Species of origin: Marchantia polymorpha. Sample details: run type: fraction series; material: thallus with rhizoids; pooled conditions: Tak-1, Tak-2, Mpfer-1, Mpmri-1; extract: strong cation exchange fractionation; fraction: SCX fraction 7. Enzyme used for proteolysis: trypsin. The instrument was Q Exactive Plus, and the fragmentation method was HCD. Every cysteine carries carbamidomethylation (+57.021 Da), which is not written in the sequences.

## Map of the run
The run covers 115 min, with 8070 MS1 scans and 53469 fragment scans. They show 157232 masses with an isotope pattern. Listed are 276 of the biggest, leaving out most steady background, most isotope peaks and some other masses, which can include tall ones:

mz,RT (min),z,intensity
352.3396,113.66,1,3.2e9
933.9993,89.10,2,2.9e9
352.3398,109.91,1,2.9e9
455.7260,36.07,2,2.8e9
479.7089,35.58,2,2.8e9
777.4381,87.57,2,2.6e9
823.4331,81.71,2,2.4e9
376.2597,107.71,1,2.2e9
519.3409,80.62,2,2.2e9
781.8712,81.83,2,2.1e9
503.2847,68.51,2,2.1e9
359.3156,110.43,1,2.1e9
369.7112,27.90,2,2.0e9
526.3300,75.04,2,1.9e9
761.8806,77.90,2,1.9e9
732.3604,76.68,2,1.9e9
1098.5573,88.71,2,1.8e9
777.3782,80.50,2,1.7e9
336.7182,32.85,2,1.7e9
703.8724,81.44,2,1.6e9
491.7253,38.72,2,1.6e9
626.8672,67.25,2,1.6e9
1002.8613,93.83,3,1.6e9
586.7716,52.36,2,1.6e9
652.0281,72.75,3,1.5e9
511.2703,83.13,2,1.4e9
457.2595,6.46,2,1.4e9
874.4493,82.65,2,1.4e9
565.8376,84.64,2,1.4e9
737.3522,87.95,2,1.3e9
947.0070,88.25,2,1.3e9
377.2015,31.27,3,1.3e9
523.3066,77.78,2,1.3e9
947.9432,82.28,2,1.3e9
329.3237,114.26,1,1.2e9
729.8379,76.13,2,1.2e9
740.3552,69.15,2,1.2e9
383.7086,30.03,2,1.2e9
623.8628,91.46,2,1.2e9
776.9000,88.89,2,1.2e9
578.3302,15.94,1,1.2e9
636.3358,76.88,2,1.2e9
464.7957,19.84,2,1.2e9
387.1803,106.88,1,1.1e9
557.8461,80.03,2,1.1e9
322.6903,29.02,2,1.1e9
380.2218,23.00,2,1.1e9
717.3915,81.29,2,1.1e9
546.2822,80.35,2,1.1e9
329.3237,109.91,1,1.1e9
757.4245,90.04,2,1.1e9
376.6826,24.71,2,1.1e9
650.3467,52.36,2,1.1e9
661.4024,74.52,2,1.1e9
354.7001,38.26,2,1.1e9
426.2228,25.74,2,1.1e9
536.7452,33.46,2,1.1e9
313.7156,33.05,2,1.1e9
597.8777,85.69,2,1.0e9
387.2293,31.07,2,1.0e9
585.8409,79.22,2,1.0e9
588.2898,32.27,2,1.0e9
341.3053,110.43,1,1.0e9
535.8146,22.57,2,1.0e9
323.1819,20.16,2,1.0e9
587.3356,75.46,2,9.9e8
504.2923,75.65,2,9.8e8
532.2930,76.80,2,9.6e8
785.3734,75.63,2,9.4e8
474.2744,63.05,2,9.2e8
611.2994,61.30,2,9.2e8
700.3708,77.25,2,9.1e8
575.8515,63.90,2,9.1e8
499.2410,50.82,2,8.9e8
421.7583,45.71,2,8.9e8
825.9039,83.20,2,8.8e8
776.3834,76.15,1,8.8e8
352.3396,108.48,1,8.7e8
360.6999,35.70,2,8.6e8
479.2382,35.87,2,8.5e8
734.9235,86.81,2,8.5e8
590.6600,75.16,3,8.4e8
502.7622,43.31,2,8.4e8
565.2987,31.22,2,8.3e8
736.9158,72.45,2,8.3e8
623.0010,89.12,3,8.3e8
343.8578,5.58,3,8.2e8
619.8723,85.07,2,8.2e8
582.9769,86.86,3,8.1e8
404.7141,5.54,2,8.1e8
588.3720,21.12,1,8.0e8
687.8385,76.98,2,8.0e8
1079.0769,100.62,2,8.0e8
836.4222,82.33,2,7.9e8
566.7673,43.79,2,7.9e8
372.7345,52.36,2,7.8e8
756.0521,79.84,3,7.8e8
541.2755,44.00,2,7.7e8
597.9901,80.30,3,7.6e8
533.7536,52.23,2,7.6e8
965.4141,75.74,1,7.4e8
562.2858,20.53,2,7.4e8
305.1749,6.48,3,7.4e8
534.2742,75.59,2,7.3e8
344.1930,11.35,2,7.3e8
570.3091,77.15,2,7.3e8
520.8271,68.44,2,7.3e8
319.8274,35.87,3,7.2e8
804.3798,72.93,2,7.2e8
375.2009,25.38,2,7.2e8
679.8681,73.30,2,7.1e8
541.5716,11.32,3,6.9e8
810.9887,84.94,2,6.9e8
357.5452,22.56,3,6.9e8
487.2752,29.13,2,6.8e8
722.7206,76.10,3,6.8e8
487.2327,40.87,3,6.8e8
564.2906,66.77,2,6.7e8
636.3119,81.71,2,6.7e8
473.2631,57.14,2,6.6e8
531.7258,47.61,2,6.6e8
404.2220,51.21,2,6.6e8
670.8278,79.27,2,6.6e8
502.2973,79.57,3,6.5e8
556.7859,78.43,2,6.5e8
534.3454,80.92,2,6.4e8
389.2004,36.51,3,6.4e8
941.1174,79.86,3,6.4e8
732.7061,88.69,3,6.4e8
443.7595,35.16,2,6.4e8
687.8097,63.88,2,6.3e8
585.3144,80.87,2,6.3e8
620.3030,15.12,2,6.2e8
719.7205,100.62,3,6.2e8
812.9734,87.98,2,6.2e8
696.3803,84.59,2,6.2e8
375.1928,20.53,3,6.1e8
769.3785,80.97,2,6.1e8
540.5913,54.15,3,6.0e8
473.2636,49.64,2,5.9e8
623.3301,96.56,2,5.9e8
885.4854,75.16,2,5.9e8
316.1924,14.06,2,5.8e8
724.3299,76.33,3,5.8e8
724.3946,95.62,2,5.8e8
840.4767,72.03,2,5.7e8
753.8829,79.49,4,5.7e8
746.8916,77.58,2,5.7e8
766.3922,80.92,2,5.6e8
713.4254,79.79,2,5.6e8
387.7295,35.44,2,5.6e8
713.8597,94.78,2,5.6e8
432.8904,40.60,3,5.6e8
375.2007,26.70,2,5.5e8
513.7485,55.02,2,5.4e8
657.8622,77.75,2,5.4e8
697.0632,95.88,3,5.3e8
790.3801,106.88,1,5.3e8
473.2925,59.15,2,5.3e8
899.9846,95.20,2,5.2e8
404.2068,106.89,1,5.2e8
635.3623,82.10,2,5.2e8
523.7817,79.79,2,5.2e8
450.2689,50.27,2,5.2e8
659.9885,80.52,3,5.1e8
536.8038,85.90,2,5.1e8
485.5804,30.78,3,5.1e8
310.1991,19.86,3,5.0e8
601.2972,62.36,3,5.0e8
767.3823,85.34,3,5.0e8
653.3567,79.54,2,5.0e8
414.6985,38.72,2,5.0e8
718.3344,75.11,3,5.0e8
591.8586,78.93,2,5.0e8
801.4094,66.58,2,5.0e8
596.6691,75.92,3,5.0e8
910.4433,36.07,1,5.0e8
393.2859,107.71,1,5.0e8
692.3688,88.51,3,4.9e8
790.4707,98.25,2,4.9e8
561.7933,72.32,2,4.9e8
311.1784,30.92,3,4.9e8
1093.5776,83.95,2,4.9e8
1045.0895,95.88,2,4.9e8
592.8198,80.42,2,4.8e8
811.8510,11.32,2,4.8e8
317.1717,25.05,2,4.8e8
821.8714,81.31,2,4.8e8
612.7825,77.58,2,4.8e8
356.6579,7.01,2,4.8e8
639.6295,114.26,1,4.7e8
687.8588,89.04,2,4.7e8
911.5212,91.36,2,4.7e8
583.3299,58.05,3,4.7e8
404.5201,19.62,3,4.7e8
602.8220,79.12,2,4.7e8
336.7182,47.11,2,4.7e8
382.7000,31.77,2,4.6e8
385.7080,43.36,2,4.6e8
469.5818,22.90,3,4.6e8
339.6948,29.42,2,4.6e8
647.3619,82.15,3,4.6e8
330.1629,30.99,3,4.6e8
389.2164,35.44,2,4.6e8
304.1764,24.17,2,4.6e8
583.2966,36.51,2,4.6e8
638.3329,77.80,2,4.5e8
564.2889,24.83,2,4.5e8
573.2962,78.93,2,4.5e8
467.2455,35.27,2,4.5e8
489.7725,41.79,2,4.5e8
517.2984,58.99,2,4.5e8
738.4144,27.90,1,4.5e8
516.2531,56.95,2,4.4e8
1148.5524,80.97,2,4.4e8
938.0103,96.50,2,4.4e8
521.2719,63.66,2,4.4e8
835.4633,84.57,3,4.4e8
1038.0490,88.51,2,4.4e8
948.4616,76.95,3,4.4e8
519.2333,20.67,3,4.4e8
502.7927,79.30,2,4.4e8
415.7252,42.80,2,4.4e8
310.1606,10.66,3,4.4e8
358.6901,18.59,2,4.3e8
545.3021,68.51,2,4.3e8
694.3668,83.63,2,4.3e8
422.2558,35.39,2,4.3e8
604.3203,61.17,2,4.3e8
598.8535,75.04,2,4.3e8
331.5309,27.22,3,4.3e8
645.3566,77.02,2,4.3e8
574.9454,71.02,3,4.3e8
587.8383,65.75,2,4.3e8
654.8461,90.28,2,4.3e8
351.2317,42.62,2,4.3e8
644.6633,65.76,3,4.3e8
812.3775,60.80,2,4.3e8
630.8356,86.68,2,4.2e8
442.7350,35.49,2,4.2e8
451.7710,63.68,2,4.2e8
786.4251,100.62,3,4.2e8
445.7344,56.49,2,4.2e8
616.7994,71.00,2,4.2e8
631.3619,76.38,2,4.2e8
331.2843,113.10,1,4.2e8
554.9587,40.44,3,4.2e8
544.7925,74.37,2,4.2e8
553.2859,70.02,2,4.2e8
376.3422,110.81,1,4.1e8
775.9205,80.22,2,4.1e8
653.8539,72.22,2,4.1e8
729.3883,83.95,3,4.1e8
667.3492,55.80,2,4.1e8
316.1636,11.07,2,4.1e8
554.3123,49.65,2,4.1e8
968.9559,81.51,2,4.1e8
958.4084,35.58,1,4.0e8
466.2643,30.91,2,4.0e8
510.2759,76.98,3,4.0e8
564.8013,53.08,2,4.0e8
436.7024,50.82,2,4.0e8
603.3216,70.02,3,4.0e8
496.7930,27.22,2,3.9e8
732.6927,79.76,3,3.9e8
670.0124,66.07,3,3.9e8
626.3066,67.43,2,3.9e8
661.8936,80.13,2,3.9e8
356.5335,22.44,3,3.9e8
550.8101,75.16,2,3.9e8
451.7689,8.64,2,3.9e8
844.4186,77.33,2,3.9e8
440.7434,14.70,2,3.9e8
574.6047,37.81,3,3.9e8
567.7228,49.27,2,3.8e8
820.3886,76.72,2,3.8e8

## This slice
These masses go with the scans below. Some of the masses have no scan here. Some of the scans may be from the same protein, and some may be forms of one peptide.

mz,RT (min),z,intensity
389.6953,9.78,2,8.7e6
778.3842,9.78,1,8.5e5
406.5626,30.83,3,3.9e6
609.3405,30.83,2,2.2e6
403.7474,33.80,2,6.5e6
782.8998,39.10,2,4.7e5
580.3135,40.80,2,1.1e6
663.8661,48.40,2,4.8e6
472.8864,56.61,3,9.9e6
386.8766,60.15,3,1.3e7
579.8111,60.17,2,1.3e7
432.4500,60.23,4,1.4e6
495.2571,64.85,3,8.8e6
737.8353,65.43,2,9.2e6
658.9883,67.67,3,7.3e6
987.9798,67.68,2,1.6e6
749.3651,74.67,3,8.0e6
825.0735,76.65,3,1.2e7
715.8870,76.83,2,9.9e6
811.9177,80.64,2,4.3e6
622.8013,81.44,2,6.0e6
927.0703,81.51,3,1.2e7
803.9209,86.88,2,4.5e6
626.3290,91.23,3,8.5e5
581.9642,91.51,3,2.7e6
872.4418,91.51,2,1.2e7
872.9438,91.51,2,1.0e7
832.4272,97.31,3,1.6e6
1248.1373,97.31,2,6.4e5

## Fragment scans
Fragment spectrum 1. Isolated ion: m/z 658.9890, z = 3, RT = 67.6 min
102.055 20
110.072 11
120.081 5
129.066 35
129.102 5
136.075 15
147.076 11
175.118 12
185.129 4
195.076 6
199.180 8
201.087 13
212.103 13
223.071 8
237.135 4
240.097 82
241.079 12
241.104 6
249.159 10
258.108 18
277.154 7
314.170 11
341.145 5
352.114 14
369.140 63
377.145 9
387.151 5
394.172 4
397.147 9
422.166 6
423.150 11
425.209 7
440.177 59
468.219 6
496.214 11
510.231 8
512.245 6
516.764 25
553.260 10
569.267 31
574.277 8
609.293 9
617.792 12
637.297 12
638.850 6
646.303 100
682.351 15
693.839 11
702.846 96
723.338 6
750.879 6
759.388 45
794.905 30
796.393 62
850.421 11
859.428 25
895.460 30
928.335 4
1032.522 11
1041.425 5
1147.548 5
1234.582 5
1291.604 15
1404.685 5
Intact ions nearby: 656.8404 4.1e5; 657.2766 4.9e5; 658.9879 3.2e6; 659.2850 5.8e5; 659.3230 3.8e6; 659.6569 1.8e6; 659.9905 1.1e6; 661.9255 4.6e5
Ions assigned: {"175.118": "y1", "425.209": "y3", "512.245": "y4", "569.267": "y5", "682.351": "y6", "796.393": "y7", "895.460": "y8", "1032.522": "y9", "516.764": "y9²⁺", "1147.548": "y10", "574.277": "y10²⁺", "1234.582": "y11", "617.792": "y11²⁺", "1291.604": "y12", "646.303": "y12²⁺", "1404.685": "y13", "702.846": "y13²⁺", "759.388": "y14²⁺", "794.905": "y15²⁺", "859.428": "y16²⁺", "258.108": "b2", "387.151": "b3", "637.297": "y12-H2O²⁺", "693.839": "y13-H2O²⁺", "750.879": "y14-NH3²⁺", "850.421": "y16-H2O²⁺", "240.097": "b2-H2O", "241.079": "b2-NH3", "369.140": "b3-H2O", "440.177": "b4-H2O", "553.260": "b5-H2O", "102.055": "a1", "185.129": "int AL", "201.087": "int EA", "237.135": "int HV", "314.170": "int EAL", "397.147": "int GSDH", "110.072": "imm(H)", "136.075": "imm(Y)"}
ID: EQEALLGSDHVNLGSSYR 99%
Source protein: MalT-like TPR region domain-containing protein (AXG93_3384s1630, A0A176WF28)

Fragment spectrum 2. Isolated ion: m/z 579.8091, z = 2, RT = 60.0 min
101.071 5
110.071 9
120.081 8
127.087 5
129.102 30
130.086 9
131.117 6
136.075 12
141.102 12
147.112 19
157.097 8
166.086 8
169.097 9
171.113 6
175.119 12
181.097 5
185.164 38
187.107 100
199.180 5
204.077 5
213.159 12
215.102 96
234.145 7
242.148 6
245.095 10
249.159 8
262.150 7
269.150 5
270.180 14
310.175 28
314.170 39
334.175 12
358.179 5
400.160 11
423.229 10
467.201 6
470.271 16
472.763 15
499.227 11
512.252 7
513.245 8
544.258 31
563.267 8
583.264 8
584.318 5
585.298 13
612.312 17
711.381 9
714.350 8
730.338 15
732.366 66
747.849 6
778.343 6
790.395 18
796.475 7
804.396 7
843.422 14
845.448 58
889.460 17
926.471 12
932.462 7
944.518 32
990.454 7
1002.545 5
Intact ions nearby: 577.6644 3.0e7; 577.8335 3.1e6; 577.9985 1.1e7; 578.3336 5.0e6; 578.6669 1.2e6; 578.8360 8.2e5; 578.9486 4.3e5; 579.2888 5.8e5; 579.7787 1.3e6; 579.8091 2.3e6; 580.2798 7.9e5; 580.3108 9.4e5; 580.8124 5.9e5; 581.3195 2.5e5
Ions assigned: {"147.112": "y1", "234.145": "y2", "470.271": "y4", "585.298": "y5", "732.366": "y6", "845.448": "y7", "423.229": "y7²⁺", "944.518": "y8", "472.763": "y8²⁺", "215.102": "b2", "314.170": "b3", "129.102": "y1-H2O", "130.086": "y1-NH3", "714.350": "y6-H2O", "187.107": "a2", "185.164": "int VI-CO", "213.159": "int VI", "400.160": "int FDH", "499.227": "int FDHV", "513.245": "int IFDH", "110.071": "imm(H)", "120.081": "imm(F)"}
ID: DVVIFDHVSK 99%
Source protein: anthranilate synthase (MARPO_0025s0009, A0A2R6XB18)
Looks chimeric with: GVIVNLTADEK [z=2] - b2 157.097, b3 270.180, y5 563.267, y7 790.395, y8 889.460, y9 1002.545

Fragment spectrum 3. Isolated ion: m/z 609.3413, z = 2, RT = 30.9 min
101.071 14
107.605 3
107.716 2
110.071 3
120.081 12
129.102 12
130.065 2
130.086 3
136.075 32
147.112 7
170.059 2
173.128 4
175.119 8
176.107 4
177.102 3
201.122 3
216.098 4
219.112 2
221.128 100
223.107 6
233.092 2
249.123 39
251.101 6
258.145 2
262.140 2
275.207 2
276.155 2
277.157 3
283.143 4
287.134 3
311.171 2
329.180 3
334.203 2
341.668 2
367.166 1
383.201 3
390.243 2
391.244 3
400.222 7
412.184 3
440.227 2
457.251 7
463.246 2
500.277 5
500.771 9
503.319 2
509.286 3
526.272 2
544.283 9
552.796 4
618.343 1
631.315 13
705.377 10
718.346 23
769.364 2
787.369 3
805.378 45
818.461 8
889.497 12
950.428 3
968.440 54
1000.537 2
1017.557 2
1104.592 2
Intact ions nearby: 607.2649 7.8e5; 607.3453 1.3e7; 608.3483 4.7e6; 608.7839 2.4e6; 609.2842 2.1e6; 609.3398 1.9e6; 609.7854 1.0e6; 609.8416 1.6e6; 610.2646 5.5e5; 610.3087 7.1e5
Ions assigned: {"147.112": "y1", "275.207": "y2", "503.319": "y4", "618.343": "y5", "705.377": "y6", "818.461": "y7", "889.497": "y8", "1017.557": "y9", "509.286": "y9²⁺", "1104.592": "y10", "552.796": "y10²⁺", "201.122": "b2", "329.180": "b3", "400.222": "b4", "129.102": "y1-H2O", "130.086": "y1-NH3", "1000.537": "y9-NH3", "500.277": "y9-H2O²⁺", "500.771": "y9-NH3²⁺", "544.283": "y10-NH3²⁺", "311.171": "b3-H2O", "173.128": "a2", "101.071": "imm(Q)"}
ID: LSQAISDEVKK 99%
Source protein: Nucleoporin Nup188 N-terminal subdomain III domain-containing protein (Mp_1g18700, A0AAF6ARN0)

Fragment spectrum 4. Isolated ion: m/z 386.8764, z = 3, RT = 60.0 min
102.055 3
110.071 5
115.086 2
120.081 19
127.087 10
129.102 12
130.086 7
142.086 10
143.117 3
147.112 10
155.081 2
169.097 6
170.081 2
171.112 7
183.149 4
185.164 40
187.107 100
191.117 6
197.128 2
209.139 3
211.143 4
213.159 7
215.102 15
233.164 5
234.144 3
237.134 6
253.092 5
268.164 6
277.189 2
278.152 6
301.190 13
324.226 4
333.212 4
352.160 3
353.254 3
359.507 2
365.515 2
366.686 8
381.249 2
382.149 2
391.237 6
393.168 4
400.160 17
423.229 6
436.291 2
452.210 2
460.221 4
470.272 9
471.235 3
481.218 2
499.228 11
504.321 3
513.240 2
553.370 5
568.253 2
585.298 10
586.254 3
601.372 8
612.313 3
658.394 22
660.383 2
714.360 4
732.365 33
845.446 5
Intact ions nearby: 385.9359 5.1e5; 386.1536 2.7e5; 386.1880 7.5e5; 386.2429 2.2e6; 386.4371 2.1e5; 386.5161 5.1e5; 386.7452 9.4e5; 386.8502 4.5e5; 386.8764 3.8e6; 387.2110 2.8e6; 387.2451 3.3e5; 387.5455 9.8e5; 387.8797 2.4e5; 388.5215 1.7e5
The same neutral mass as scan 2, at another charge and at about the same time. Recurring here: that scan's b2, y1, y2, y4, y5, y6, y7 and y7²⁺.
Ions assigned: {"147.112": "y1", "234.144": "y2", "333.212": "y3", "470.272": "y4", "585.298": "y5", "732.365": "y6", "366.686": "y6²⁺", "845.446": "y7", "423.229": "y7²⁺", "215.102": "b2", "129.102": "y1-H2O", "130.086": "y1-NH3", "714.360": "y6-H2O", "187.107": "a2", "185.164": "int VI-CO", "209.139": "int HV-CO", "213.159": "int VI", "237.134": "int HV", "253.092": "int DH", "352.160": "int DHV", "400.160": "int FDH", "499.228": "int FDHV", "110.071": "imm(H)", "120.081": "imm(F)"}
ID: DVVIFDHVSK 99%
Source protein: anthranilate synthase (MARPO_0025s0009, A0A2R6XB18)

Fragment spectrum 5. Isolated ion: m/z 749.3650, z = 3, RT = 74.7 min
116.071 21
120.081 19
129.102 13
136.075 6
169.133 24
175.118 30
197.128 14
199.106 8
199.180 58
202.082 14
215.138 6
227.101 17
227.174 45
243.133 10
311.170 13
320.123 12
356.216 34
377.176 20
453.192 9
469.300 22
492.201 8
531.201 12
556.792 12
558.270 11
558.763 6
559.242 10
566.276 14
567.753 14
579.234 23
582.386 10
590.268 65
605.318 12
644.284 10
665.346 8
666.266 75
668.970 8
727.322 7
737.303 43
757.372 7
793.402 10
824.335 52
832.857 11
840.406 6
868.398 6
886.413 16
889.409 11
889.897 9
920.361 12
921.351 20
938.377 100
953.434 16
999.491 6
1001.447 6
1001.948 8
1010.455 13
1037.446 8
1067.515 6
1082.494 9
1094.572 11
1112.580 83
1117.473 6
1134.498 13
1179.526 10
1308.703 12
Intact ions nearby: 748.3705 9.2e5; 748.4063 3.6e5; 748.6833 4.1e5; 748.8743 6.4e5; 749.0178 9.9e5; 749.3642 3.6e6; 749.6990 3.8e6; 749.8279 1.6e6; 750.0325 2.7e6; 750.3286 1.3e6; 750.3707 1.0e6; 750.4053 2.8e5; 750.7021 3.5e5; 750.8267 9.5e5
Ions assigned: {"175.118": "y1", "377.176": "y3", "492.201": "y4", "579.234": "y5", "666.266": "y6", "737.303": "y7", "824.335": "y8", "938.377": "y9", "1037.446": "y10", "1134.498": "y11", "567.753": "y11²⁺", "832.857": "y16²⁺", "1010.455": "y19²⁺", "227.174": "b2", "356.216": "b3", "469.300": "b4", "582.386": "b5", "1112.580": "b10", "556.792": "b10²⁺", "605.318": "b11²⁺", "1308.703": "b12", "920.361": "y9-H2O", "921.351": "y9-NH3", "1117.473": "y11-NH3", "559.242": "y11-NH3²⁺", "1001.447": "y19-H2O²⁺", "1001.948": "y19-NH3²⁺", "1094.572": "b10-H2O", "199.180": "a2", "169.133": "int PV-CO", "197.128": "int PV", "202.082": "int NS", "215.138": "int LE-CO", "243.133": "int LE", "311.170": "int PVN"}
ID: ILELLKDDGDPVNSASSDSDR 99%
Source protein: a variant or close relative of anthranilate synthase (MARPO_0025s0009, A0A2R6XB18)

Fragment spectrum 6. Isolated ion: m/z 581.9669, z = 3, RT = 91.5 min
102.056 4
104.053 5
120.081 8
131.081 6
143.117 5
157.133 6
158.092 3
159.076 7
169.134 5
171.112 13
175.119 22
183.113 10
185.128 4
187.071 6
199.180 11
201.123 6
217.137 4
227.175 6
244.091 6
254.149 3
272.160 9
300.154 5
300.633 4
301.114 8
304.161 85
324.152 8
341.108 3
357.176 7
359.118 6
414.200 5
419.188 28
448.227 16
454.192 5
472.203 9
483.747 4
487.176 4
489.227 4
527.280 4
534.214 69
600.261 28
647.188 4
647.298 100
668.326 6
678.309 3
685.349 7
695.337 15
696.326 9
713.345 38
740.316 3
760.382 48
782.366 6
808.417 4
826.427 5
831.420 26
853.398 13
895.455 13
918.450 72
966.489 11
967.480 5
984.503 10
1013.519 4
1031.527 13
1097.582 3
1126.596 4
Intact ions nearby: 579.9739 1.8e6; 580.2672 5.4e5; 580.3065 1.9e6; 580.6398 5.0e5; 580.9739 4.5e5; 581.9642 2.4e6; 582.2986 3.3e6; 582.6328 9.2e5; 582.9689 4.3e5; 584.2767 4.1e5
Ions assigned: {"175.119": "y1", "304.161": "y2", "419.188": "y3", "534.214": "y4", "647.298": "y5", "324.152": "y5²⁺", "760.382": "y6", "831.420": "y7", "918.450": "y8", "1031.527": "y9", "171.112": "b2", "300.154": "b3", "357.176": "b4", "472.203": "b5", "600.261": "b6", "713.345": "b7", "826.427": "b8", "984.503": "b10", "1097.582": "b11", "158.092": "y1-NH3", "1013.519": "y9-H2O", "685.349": "y12-H2O²⁺", "454.192": "b5-H2O", "695.337": "b7-H2O", "808.417": "b8-H2O", "895.455": "b9-H2O", "966.489": "b10-H2O", "967.480": "b10-NH3", "143.117": "a2", "272.160": "a3", "131.081": "int SA-CO", "157.133": "int AL-CO", "159.076": "int SA", "183.113": "int LS-H2O", "185.128": "int AL", "187.071": "int GE", "199.180": "int LL-CO", "201.123": "int LS", "227.175": "int LL", "244.091": "int DQ", "301.114": "int GDQ", "359.118": "int GEGD", "414.200": "int GDQL", "102.056": "imm(E)"}
ID: LGEGDQLLSALIDDER 90%
Source protein: Uncharacterized protein (AXG93_1333s1080, A0A176WRK7)

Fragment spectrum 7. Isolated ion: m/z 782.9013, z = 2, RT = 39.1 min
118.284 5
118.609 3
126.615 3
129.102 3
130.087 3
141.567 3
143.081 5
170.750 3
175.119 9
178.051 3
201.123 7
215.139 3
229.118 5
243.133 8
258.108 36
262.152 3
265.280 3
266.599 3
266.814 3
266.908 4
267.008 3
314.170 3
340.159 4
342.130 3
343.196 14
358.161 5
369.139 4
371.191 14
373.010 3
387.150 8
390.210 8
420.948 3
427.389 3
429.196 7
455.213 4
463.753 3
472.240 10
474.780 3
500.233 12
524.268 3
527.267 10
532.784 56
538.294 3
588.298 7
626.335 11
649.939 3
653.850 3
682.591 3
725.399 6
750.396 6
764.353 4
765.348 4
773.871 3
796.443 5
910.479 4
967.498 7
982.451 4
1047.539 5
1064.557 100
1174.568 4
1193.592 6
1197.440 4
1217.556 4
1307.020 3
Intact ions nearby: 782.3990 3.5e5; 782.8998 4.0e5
Ions assigned: nothing assigned
ID: unidentified

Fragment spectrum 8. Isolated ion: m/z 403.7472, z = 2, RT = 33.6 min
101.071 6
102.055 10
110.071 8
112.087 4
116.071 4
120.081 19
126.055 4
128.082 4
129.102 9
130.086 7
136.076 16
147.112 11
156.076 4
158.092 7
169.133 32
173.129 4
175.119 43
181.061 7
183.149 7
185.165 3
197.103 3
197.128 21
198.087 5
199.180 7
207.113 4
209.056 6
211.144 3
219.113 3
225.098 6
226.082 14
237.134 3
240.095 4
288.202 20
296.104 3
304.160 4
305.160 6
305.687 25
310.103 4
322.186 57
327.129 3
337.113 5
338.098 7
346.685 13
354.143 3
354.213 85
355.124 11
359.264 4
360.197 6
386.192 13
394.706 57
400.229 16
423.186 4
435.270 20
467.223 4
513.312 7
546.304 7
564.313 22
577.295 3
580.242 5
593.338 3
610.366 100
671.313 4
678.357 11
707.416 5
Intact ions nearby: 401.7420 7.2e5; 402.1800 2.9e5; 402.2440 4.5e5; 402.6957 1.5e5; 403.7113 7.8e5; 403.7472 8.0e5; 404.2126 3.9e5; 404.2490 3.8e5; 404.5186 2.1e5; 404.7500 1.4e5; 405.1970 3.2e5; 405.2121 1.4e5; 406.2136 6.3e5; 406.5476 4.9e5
Ions assigned: {"175.119": "y1", "400.229": "y4", "513.312": "y5", "610.366": "y6", "305.687": "y6²⁺", "707.416": "y7", "354.213": "y7²⁺", "197.128": "b2", "158.092": "y1-NH3", "593.338": "y6-NH3", "169.133": "a2", "183.149": "int PI-CO", "211.144": "int PI", "112.087": "imm(R-NH3)"}
ID: VPPIAGPR 98%
Source protein: RanBP2-type domain-containing protein (Mp_1g03400, A0AAF6AL33)

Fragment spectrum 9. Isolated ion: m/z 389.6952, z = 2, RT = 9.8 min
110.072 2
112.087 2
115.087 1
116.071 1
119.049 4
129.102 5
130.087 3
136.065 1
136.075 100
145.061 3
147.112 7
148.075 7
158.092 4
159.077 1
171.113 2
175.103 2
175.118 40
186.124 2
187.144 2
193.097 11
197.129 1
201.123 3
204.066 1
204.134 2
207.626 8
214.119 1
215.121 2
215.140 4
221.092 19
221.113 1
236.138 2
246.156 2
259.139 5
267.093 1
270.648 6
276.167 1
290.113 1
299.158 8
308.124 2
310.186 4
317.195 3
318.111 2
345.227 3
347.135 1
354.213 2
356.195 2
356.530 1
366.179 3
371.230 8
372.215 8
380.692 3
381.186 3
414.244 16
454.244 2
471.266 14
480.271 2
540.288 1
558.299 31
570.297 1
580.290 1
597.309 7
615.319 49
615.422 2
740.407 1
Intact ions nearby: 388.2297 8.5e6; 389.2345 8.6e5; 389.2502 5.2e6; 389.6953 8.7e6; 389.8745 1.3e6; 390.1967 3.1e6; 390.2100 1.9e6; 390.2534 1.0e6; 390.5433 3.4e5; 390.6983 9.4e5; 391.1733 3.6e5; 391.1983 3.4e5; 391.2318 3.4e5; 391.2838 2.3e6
Ions assigned: {"175.118": "y1", "246.156": "y2", "317.195": "y3", "414.244": "y4", "207.626": "y4²⁺", "471.266": "y5", "236.138": "y5²⁺", "558.299": "y6", "615.319": "y7", "221.092": "b2", "308.124": "b3", "158.092": "y1-NH3", "454.244": "y5-NH3", "540.288": "y6-H2O", "270.648": "y6-H2O²⁺", "597.309": "y7-H2O", "299.158": "y7-H2O²⁺", "290.113": "b3-H2O", "347.135": "b4-H2O", "193.097": "a2", "380.692": "p-H2O²⁺", "381.186": "p-NH3²⁺", "145.061": "int GS", "112.087": "imm(R-NH3)", "136.075": "imm(Y)"}
ID: YGSGPAAR 99%
Source protein: RanBP2-type domain-containing protein (Mp_1g03400, A0AAF6AL33)

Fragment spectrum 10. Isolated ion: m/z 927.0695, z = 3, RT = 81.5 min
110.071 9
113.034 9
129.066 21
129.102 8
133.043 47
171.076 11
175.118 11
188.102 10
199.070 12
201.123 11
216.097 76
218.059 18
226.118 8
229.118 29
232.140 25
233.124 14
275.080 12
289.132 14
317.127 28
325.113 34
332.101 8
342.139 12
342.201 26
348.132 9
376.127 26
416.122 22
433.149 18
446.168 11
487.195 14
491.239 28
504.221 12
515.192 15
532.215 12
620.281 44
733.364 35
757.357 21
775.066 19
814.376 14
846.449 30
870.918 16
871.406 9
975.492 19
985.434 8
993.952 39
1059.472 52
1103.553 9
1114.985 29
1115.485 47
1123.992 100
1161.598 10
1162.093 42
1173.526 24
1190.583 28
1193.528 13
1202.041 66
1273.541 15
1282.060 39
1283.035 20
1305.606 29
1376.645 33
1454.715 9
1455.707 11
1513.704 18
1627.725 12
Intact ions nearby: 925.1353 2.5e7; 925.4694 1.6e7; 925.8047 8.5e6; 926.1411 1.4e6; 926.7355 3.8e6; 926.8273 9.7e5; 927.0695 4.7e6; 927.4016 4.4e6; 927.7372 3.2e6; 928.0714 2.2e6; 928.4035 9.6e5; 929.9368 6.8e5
Ions assigned: nothing assigned
ID: none found

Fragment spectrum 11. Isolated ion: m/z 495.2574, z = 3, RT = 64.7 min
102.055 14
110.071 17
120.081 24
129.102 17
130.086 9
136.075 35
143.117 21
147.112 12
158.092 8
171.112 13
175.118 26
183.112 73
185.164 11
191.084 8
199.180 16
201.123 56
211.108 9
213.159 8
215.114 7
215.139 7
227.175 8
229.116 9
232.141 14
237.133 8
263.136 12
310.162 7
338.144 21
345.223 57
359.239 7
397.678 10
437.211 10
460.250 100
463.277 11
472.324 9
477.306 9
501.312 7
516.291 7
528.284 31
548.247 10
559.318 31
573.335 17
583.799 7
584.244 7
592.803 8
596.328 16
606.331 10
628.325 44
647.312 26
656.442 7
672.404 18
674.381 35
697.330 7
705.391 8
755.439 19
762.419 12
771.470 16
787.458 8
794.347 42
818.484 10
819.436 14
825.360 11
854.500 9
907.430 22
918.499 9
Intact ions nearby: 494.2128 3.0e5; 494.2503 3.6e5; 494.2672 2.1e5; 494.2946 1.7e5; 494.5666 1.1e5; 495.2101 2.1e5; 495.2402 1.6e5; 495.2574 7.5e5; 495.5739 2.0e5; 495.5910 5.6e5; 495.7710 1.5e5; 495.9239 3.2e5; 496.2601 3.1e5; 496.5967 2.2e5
Ions assigned: {"175.118": "y1", "232.141": "y2", "345.223": "y3", "460.250": "y4", "559.318": "y5", "672.404": "y6", "819.436": "y7", "918.499": "y8", "528.284": "y9²⁺", "592.803": "y10²⁺", "628.325": "y11²⁺", "229.116": "b2", "158.092": "y1-NH3", "215.114": "y2-NH3", "755.439": "y7-CH4SO", "583.799": "y10-H2O²⁺", "596.328": "y11-CH4SO²⁺", "211.108": "b2-H2O", "548.247": "b5-H2O", "647.312": "b6-H2O", "794.347": "b7-H2O", "397.678": "b7-H2O²⁺", "907.430": "b8-H2O", "102.055": "a1", "201.123": "a2", "143.117": "int VA-CO", "171.112": "int VA", "185.164": "int LV-CO", "213.159": "int LV", "237.133": "int HV", "338.144": "int AEH", "437.211": "int VAEH", "110.071": "imm(H)"}
ID: EVAEHVM[Oxidation]LVDLGR 99%
Source protein: anthranilate synthase (MARPO_0025s0009, A0A2R6XB18)

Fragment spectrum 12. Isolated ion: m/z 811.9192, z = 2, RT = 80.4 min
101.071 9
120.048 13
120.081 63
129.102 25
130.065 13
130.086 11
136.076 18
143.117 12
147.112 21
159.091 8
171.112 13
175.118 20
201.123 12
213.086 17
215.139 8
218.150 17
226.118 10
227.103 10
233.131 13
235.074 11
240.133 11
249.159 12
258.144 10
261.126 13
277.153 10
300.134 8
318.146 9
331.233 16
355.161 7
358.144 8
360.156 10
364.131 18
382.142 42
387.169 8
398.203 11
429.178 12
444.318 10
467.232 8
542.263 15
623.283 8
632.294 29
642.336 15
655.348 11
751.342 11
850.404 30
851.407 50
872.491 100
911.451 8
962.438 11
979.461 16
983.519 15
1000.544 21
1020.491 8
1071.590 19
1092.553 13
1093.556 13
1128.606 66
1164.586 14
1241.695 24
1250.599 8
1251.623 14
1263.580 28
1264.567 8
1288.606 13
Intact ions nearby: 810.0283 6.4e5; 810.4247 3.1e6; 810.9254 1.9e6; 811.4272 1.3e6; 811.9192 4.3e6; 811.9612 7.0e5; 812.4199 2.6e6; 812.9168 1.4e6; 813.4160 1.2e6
Ions assigned: {"147.112": "y1", "218.150": "y2", "331.233": "y3", "444.318": "y4", "872.491": "y8", "1000.544": "y9", "1071.590": "y10", "1128.606": "y11", "1241.695": "y12", "382.142": "b3", "623.283": "b6", "751.342": "b7", "129.102": "y1-H2O", "130.086": "y1-NH3", "201.123": "y2-NH3", "983.519": "y9-NH3", "318.146": "b3-CH4SO", "364.131": "b3-H2O", "143.117": "int LG-CO", "171.112": "int LG", "226.118": "int QP", "233.131": "int M[Oxidation]L-CO", "235.074": "int SM[Oxidation]", "261.126": "int M[Oxidation]L", "429.178": "int PAME", "542.263": "int PAMEI", "655.348": "int PAMEII", "101.071": "imm(Q)", "120.081": "imm(F)"}
ID: FSM[Oxidation]LGAQPAMEIIAK 99%
Source protein: anthranilate synthase (MARPO_0025s0009, A0A2R6XB18)

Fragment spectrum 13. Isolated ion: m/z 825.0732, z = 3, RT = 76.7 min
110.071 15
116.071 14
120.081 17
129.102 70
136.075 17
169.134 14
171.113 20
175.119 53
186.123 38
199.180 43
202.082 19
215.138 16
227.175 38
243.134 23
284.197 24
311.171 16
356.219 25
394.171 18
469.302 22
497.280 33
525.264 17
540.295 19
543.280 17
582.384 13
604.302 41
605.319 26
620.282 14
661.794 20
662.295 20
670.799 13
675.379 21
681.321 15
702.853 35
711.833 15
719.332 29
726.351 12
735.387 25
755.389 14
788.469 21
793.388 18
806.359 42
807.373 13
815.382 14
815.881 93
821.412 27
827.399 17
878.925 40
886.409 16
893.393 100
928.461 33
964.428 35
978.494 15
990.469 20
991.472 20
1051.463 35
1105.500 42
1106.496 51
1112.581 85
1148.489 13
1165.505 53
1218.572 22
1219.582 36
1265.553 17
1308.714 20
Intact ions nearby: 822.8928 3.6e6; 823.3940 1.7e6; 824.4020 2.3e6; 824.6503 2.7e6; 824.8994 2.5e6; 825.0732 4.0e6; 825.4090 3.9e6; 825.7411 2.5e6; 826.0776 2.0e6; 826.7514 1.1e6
Ions assigned: {"175.119": "y1", "604.302": "y6", "719.332": "y7", "806.359": "y8", "893.393": "y9", "964.428": "y10", "1051.463": "y11", "1165.505": "y12", "681.321": "y14²⁺", "227.175": "b2", "356.219": "b3", "469.302": "b4", "582.384": "b5", "1112.581": "b10", "605.319": "b11²⁺", "1308.714": "b12", "755.389": "b14²⁺", "1148.489": "y12-NH3", "199.180": "a2", "311.171": "int PVN"}
ID: ILELLKDDGDPVNSASSDSGAVDR 99%
Source protein: anthranilate synthase (MARPO_0025s0009, A0A2R6XB18)

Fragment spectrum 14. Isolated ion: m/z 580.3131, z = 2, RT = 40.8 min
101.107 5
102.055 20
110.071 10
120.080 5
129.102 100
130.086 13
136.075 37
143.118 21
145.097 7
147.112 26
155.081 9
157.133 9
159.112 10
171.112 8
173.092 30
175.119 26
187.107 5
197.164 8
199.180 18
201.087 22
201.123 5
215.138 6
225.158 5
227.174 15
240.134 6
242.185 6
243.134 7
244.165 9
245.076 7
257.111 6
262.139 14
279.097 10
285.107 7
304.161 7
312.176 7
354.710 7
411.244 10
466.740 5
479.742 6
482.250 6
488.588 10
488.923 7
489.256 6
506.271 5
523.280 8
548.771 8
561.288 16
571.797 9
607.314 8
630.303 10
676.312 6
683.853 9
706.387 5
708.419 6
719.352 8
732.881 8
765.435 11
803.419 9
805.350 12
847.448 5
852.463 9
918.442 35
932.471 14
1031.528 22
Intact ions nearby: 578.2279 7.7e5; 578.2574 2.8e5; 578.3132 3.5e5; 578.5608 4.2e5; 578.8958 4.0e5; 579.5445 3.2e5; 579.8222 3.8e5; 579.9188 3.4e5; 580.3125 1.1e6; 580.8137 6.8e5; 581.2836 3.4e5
Ions assigned: {"147.112": "y1", "262.139": "y2", "561.288": "y5", "676.312": "y6", "805.350": "y7", "918.442": "y8", "1031.528": "y9", "242.185": "b2", "129.102": "y1-H2O", "130.086": "y1-NH3", "225.158": "b2-NH3", "101.107": "a1", "571.797": "p-NH3²⁺", "102.055": "imm(E)"}
ID: KLLEDGLEDK 99%
Source protein: Nucleoporin Nup188 N-terminal subdomain III domain-containing protein (Mp_1g18700, A0AAF6ARN0)

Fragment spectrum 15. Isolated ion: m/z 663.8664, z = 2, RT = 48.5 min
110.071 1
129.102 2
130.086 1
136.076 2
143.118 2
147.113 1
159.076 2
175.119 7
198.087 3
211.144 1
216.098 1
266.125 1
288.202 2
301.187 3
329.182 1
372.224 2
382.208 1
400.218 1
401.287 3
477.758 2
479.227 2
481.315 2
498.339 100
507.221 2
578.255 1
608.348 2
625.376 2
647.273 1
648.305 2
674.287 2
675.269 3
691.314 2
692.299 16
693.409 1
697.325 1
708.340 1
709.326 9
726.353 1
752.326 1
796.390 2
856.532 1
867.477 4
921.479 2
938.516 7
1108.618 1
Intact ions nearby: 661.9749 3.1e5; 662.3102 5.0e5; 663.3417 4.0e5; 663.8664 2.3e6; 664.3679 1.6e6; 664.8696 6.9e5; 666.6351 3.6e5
Ions assigned: nothing assigned
ID: unknown

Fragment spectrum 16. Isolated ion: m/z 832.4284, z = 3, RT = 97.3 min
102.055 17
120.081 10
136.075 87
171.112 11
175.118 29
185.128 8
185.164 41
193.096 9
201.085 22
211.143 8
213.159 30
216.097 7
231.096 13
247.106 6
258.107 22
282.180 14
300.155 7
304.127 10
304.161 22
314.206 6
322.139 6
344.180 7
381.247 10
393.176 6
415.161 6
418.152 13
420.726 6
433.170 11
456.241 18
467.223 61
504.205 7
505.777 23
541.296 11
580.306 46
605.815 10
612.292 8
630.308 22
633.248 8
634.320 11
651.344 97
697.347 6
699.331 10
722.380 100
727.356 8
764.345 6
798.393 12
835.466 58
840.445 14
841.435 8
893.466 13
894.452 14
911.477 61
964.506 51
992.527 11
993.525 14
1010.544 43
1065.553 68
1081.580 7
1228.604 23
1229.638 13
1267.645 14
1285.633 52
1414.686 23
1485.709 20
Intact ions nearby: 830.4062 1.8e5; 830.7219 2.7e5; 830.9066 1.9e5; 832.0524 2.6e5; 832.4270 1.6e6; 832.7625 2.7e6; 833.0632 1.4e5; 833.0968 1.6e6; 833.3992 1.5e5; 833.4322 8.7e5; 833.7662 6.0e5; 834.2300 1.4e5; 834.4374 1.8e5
Ions assigned: {"175.118": "y1", "304.161": "y2", "467.223": "y3", "580.306": "y4", "651.344": "y5", "722.380": "y6", "835.466": "y7", "964.506": "y8", "1065.553": "y9", "1228.604": "y10", "1285.633": "y11", "1414.686": "y12", "1485.709": "y13", "213.159": "b2", "314.206": "b3", "630.308": "b6", "727.356": "b7", "840.445": "b8", "911.477": "b9", "1010.544": "b10", "1081.580": "b11", "1267.645": "b13", "634.320": "y5-NH3", "699.331": "y12-NH3²⁺", "612.292": "b6-H2O", "893.466": "b9-H2O", "894.452": "b9-NH3", "992.527": "b10-H2O", "993.525": "b10-NH3", "185.164": "a2", "171.112": "int AV", "185.128": "int LA", "201.085": "int AE", "211.143": "int PL", "216.097": "int TN", "231.096": "int TE", "258.107": "int AEG", "282.180": "int PLA", "300.155": "int VAE", "304.127": "int GYT-H2O", "322.139": "int GYT", "344.180": "int TEL", "381.247": "int PLAV", "418.152": "int TNSD", "102.055": "imm(E)", "136.075": "imm(Y)"}
ID: VLTNSDPLAVAEGYTELAALYER 99%
Source protein: MalT-like TPR region domain-containing protein (AXG93_3384s1630, A0A176WF28)

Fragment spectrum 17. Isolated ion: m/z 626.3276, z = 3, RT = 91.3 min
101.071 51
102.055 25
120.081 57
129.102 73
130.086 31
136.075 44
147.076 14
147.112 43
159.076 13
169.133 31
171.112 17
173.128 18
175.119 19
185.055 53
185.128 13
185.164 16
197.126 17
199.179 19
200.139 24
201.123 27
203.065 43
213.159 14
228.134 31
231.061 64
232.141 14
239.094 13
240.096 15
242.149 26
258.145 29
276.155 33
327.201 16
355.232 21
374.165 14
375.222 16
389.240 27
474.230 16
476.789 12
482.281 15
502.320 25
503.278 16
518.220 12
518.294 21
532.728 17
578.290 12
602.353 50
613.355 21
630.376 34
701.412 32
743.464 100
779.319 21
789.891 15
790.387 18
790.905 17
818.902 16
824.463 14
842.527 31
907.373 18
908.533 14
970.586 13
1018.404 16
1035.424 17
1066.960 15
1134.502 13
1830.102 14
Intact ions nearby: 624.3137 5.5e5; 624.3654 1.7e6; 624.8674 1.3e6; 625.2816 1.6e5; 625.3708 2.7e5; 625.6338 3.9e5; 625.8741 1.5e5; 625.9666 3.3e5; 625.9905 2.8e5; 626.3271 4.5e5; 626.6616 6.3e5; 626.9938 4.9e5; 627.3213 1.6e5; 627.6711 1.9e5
Ions assigned: {"147.112": "y1", "276.155": "y2", "389.240": "y3", "502.320": "y4", "630.376": "y5", "743.464": "y6", "842.527": "y7", "970.586": "y8", "231.061": "b2", "779.319": "b7", "907.373": "b8", "1035.424": "b9", "518.220": "b9²⁺", "1134.502": "b10", "129.102": "y1-H2O", "130.086": "y1-NH3", "258.145": "y2-H2O", "613.355": "y5-NH3", "476.789": "y8-H2O²⁺", "1018.404": "b9-NH3", "203.065": "a2", "355.232": "int IQI", "101.071": "imm(Q)", "102.055": "imm(E)", "136.075": "imm(Y)"}
ID: DDADKYAQQVIQILEK 99%
Source protein: MalT-like TPR region domain-containing protein (AXG93_3384s1630, A0A176WF28)

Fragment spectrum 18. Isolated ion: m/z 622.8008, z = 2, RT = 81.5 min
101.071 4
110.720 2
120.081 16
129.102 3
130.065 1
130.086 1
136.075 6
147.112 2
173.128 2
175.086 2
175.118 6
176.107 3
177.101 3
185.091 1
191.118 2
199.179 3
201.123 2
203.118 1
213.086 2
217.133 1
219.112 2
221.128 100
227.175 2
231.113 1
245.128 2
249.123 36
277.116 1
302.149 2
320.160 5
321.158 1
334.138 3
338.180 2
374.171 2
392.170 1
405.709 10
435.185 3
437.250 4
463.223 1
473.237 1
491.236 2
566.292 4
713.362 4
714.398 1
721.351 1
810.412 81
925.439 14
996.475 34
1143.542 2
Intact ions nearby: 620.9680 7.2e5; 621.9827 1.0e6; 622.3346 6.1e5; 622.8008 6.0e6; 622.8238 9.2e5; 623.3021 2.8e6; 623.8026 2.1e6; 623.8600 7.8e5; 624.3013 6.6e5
Ions assigned: {"175.118": "y1", "338.180": "y2", "437.250": "y3", "566.292": "y4", "713.362": "y5", "810.412": "y6", "405.709": "y6²⁺", "925.439": "y7", "463.223": "y7²⁺", "996.475": "y8", "1143.542": "y9", "249.123": "b2", "320.160": "b3", "435.185": "b4", "321.158": "y2-NH3", "231.113": "b2-H2O", "302.149": "b3-H2O", "221.128": "a2", "185.091": "int DP-CO", "191.118": "int FA-CO", "213.086": "int DP", "217.133": "int PF-CO", "219.112": "int FA", "245.128": "int PF", "277.116": "int FE", "334.138": "int FAD", "374.171": "int PFE", "473.237": "int PFEV", "120.081": "imm(F)", "136.075": "imm(Y)"}
ID: TFADPFEVYR 99%
Source protein: anthranilate synthase (MARPO_0025s0009, A0A2R6XB18)

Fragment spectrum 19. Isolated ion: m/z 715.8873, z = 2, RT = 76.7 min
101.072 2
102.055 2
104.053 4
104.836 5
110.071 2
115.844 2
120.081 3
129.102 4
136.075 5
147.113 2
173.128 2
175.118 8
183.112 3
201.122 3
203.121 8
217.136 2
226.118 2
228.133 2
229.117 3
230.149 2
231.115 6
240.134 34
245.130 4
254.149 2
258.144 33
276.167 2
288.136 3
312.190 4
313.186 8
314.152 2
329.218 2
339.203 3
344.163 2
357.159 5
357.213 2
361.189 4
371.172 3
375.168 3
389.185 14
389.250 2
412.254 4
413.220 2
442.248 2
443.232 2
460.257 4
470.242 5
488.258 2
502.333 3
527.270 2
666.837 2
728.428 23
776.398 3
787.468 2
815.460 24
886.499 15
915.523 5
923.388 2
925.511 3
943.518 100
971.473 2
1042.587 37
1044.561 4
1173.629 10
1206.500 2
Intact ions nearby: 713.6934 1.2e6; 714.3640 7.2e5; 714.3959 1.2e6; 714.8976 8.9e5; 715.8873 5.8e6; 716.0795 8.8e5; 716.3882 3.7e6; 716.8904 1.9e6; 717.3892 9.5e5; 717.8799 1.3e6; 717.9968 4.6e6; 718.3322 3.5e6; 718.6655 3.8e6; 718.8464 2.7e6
Ions assigned: {"175.118": "y1", "276.167": "y2", "389.250": "y3", "502.333": "y4", "728.428": "y6", "815.460": "y7", "886.499": "y8", "943.518": "y9", "1042.587": "y10", "1173.629": "y11", "258.144": "b3", "389.185": "b4", "925.511": "y9-H2O", "240.134": "b3-H2O", "371.172": "b4-H2O", "470.242": "b5-H2O", "230.149": "a3", "361.189": "a4", "173.128": "int SI-CO", "183.112": "int SI-H2O", "201.122": "int SI", "203.121": "int MV-CO", "217.136": "int IM-CO", "228.133": "int VGA", "231.115": "int MV", "245.130": "int IM", "288.136": "int MVG", "102.055": "imm(E)", "104.053": "imm(M)"}
ID: GSIMVGASPEILTR 99%
Source protein: anthranilate synthase (MARPO_0025s0009, A0A2R6XB18)

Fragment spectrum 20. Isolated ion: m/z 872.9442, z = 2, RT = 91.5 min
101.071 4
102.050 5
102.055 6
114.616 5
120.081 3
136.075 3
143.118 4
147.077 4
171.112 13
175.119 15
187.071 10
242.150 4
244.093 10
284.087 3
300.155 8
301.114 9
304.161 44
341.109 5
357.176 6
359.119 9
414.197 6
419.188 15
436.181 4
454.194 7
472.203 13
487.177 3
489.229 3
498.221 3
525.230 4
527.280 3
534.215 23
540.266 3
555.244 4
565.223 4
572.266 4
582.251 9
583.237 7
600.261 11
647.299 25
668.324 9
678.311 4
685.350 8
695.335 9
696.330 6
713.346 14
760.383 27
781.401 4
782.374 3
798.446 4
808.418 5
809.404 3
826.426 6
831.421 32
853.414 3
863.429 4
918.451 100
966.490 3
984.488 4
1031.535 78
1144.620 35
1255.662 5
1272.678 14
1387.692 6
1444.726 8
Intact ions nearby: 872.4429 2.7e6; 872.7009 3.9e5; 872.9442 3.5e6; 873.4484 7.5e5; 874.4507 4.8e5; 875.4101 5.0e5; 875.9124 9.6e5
Ions assigned: {"175.119": "y1", "304.161": "y2", "419.188": "y3", "534.215": "y4", "647.299": "y5", "760.383": "y6", "831.421": "y7", "918.451": "y8", "1031.535": "y9", "1144.620": "y10", "1272.678": "y11", "1387.692": "y12", "1444.726": "y13", "171.112": "b2", "300.155": "b3", "357.176": "b4", "472.203": "b5", "600.261": "b6", "713.346": "b7", "826.426": "b8", "1255.662": "y11-NH3", "685.350": "y12-H2O²⁺", "454.194": "b5-H2O", "582.251": "b6-H2O", "583.237": "b6-NH3", "695.335": "b7-H2O", "808.418": "b8-H2O", "809.404": "b8-NH3", "966.490": "b10-H2O", "143.118": "a2", "572.266": "a6", "863.429": "p-H2O²⁺", "187.071": "int GE", "242.150": "int QL", "244.093": "int DQ", "301.114": "int GDQ", "359.119": "int GEGD", "414.197": "int GDQL", "101.071": "imm(Q)", "102.055": "imm(E)"}
ID: LGEGDQLLSALIDDER isolated at M+1 99%
Source protein: Uncharacterized protein (AXG93_1333s1080, A0A176WRK7)

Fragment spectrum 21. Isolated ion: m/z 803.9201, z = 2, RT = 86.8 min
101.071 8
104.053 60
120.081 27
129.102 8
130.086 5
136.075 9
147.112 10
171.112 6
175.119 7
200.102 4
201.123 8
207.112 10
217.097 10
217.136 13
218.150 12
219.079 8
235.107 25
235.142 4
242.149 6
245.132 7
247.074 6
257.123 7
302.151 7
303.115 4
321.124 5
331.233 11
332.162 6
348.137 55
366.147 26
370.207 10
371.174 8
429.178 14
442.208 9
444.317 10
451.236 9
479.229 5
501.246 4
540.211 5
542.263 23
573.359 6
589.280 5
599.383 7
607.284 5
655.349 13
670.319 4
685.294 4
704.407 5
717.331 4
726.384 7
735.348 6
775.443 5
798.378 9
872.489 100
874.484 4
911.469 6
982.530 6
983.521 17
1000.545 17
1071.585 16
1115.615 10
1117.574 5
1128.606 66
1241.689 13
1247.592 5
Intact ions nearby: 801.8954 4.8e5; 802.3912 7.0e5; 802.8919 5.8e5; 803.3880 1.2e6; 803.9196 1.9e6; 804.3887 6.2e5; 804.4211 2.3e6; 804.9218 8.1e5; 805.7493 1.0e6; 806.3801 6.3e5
Compared with scan 12, the neutral mass is about 16.00 Da lighter. Shared peaks include scan 12's y2, y3, y4, y8, y9, y10, y11 and y12. Moved by the same mass: scan 12's b3 to 366.147, b6 to 607.284, b7 to 735.348.
Ions assigned: {"147.112": "y1", "218.150": "y2", "331.233": "y3", "444.317": "y4", "573.359": "y5", "775.443": "y7", "872.489": "y8", "1000.545": "y9", "1071.585": "y10", "1128.606": "y11", "1241.689": "y12", "235.107": "b2", "366.147": "b3", "479.229": "b4", "607.284": "b6", "735.348": "b7", "129.102": "y1-H2O", "130.086": "y1-NH3", "201.123": "y2-NH3", "982.530": "y9-H2O", "983.521": "y9-NH3", "217.097": "b2-H2O", "348.137": "b3-H2O", "589.280": "b6-H2O", "717.331": "b7-H2O", "207.112": "a2", "451.236": "a4", "171.112": "int LG", "200.102": "int AQ", "217.136": "int ML-CO", "219.079": "int SM", "242.149": "int LGA", "245.132": "int ML", "257.123": "int GAQ", "302.151": "int MLG", "332.162": "int SML", "370.207": "int LGAQ", "429.178": "int PAME", "542.263": "int PAMEI", "655.349": "int PAMEII", "101.071": "imm(Q)", "104.053": "imm(M)", "120.081": "imm(F)"}
ID: FSMLGAQPAMEIIAK 99%
Source protein: anthranilate synthase (MARPO_0025s0009, A0A2R6XB18)

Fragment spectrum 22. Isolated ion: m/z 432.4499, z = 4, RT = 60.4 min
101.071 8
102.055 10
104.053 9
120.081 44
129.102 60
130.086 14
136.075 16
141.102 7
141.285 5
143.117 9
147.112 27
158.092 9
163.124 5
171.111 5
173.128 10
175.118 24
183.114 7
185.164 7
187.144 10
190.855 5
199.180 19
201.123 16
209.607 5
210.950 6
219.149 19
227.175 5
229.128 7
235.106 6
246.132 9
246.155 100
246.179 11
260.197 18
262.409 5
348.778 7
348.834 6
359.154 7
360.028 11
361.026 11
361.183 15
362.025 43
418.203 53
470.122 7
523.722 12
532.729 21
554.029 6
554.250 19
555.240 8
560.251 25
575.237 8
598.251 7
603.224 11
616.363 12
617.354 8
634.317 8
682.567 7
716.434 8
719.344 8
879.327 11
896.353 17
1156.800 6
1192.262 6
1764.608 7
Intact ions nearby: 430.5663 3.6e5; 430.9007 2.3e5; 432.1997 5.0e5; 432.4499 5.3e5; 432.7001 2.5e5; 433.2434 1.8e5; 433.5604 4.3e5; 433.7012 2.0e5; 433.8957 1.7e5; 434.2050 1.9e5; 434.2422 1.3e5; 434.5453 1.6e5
Ions assigned: {"175.118": "y1", "246.155": "y2", "361.183": "y3", "418.203": "y4", "209.607": "y4²⁺", "719.344": "y7", "359.154": "b3", "603.224": "b5", "879.327": "b7", "532.729": "b9²⁺", "598.251": "b10²⁺", "158.092": "y1-NH3", "229.128": "y2-NH3", "523.722": "b9-H2O²⁺", "102.055": "imm(E)", "104.053": "imm(M)", "120.081": "imm(F)"}
ID: KDDEDEFKGMLGDAR isolated at M+1 99%
Source protein: MalT-like TPR region domain-containing protein (AXG93_3384s1630, A0A176WF28)

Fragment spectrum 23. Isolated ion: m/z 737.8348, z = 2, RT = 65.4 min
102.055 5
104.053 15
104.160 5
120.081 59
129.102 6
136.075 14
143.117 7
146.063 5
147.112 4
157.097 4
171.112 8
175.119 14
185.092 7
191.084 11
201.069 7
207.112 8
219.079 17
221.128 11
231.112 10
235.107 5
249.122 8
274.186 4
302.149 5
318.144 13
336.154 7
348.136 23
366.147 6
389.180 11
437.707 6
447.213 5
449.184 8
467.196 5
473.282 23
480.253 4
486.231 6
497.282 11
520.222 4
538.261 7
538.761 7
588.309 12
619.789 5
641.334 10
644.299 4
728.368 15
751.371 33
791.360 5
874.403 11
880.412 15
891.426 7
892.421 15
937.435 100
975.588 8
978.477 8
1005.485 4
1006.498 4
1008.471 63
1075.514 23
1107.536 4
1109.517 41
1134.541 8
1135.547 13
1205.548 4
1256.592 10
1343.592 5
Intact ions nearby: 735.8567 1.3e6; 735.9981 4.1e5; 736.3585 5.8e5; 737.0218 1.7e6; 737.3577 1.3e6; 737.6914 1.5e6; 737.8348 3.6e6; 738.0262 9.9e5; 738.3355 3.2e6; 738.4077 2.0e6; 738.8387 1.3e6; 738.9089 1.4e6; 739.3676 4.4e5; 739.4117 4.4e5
Ions assigned: {"175.119": "y1", "274.186": "y2", "473.282": "y4", "588.309": "y5", "751.371": "y6", "880.412": "y7", "937.435": "y8", "1008.471": "y9", "1109.517": "y10", "1256.592": "y11", "219.079": "b2", "366.147": "b3", "467.196": "b4", "619.789": "y11-H2O²⁺", "201.069": "b2-H2O", "348.136": "b3-H2O", "449.184": "b4-H2O", "520.222": "b5-H2O", "191.084": "a2", "207.112": "int SF-CO", "221.128": "int FT-CO", "231.112": "int FT-H2O", "235.107": "int SF", "249.122": "int FT", "318.144": "int SFT-H2O", "336.154": "int SFT", "102.055": "imm(E)", "104.053": "imm(M)", "120.081": "imm(F)", "136.075": "imm(Y)"}
ID: MSFTAGEYDAQVR 99%
Source protein: Uncharacterized protein (AXG93_1333s1080, A0A176WRK7)
Looks chimeric with: RVDDGTFTIEPSYSGSPPQR [z=3] - b4 486.231, y4 497.282, y6 641.334, b6 644.299, y7 728.368, b7 791.360, y8 891.426, y10 1075.514, b10 1134.541

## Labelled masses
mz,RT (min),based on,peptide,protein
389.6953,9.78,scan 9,YGSGPAAR,RanBP2-type domain-containing protein (A0AAF6AL33)
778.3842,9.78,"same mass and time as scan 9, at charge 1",YGSGPAAR,RanBP2-type domain-containing protein (A0AAF6AL33)
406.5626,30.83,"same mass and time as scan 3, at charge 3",LSQAISDEVKK,Nucleoporin Nup188 N-terminal subdomain III domain-containing protein (A0AAF6ARN0)
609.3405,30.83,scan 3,LSQAISDEVKK,Nucleoporin Nup188 N-terminal subdomain III domain-containing protein (A0AAF6ARN0)
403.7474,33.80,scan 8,VPPIAGPR,RanBP2-type domain-containing protein (A0AAF6AL33)
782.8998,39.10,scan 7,unknown,-
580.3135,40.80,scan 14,KLLEDGLEDK,Nucleoporin Nup188 N-terminal subdomain III domain-containing protein (A0AAF6ARN0)
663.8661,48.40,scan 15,unknown,-
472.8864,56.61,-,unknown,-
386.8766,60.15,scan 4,DVVIFDHVSK,anthranilate synthase (A0A2R6XB18)
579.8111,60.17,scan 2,DVVIFDHVSK,anthranilate synthase (A0A2R6XB18)
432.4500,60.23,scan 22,KDDEDEFKGMLGDAR isolated at M+1,MalT-like TPR region domain-containing protein (A0A176WF28)
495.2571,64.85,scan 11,EVAEHVM[Oxidation]LVDLGR,anthranilate synthase (A0A2R6XB18)
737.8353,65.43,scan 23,MSFTAGEYDAQVR,Uncharacterized protein (A0A176WRK7)
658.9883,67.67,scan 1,EQEALLGSDHVNLGSSYR,MalT-like TPR region domain-containing protein (A0A176WF28)
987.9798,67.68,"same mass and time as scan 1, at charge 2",EQEALLGSDHVNLGSSYR,MalT-like TPR region domain-containing protein (A0A176WF28)
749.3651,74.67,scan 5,ILELLKDDGDPVNSASSDSDR,a variant or close relative of anthranilate synthase (A0A2R6XB18)
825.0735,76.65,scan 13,ILELLKDDGDPVNSASSDSGAVDR,anthranilate synthase (A0A2R6XB18)
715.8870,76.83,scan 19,GSIMVGASPEILTR,anthranilate synthase (A0A2R6XB18)
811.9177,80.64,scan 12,FSM[Oxidation]LGAQPAMEIIAK,anthranilate synthase (A0A2R6XB18)
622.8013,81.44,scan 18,TFADPFEVYR,anthranilate synthase (A0A2R6XB18)
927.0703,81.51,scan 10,unknown,-
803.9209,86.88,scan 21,FSMLGAQPAMEIIAK,anthranilate synthase (A0A2R6XB18)
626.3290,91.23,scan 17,DDADKYAQQVIQILEK,MalT-like TPR region domain-containing protein (A0A176WF28)
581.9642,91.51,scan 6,LGEGDQLLSALIDDER,Uncharacterized protein (A0A176WRK7)
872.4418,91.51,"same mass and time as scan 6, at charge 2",LGEGDQLLSALIDDER,Uncharacterized protein (A0A176WRK7)
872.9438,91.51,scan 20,LGEGDQLLSALIDDER isolated at M+1,Uncharacterized protein (A0A176WRK7)
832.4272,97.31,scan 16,VLTNSDPLAVAEGYTELAALYER,MalT-like TPR region domain-containing protein (A0A176WF28)
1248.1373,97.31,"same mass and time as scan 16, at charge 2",VLTNSDPLAVAEGYTELAALYER,MalT-like TPR region domain-containing protein (A0A176WF28)

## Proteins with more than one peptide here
- Scans 1, 16, 17 and 22: 4 peptides of MalT-like TPR region domain-containing protein (AXG93_3384s1630, A0A176WF28). These scans cover residues 275-292, 425-440, 442-464 and 610-624 of its 640 residues.
- Scans 2, 4, 5, 11, 12, 13, 18, 19 and 21: 7 peptides of anthranilate synthase (MARPO_0025s0009, A0A2R6XB18) or of its close relatives.
- Scans 3 and 14: 2 peptides of Nucleoporin Nup188 N-terminal subdomain III domain-containing protein (Mp_1g18700, A0AAF6ARN0). These scans cover residues 189-208 of its 2067 residues.
- Scans 6, 20 and 23: 2 peptides of Uncharacterized protein (AXG93_1333s1080, A0A176WRK7). These scans cover residues 162-174 and 352-367 of its 617 residues.
- Scans 8 and 9: 2 peptides of RanBP2-type domain-containing protein (Mp_1g03400, A0AAF6AL33). These scans cover residues 175-182 and 243-250 of its 309 residues.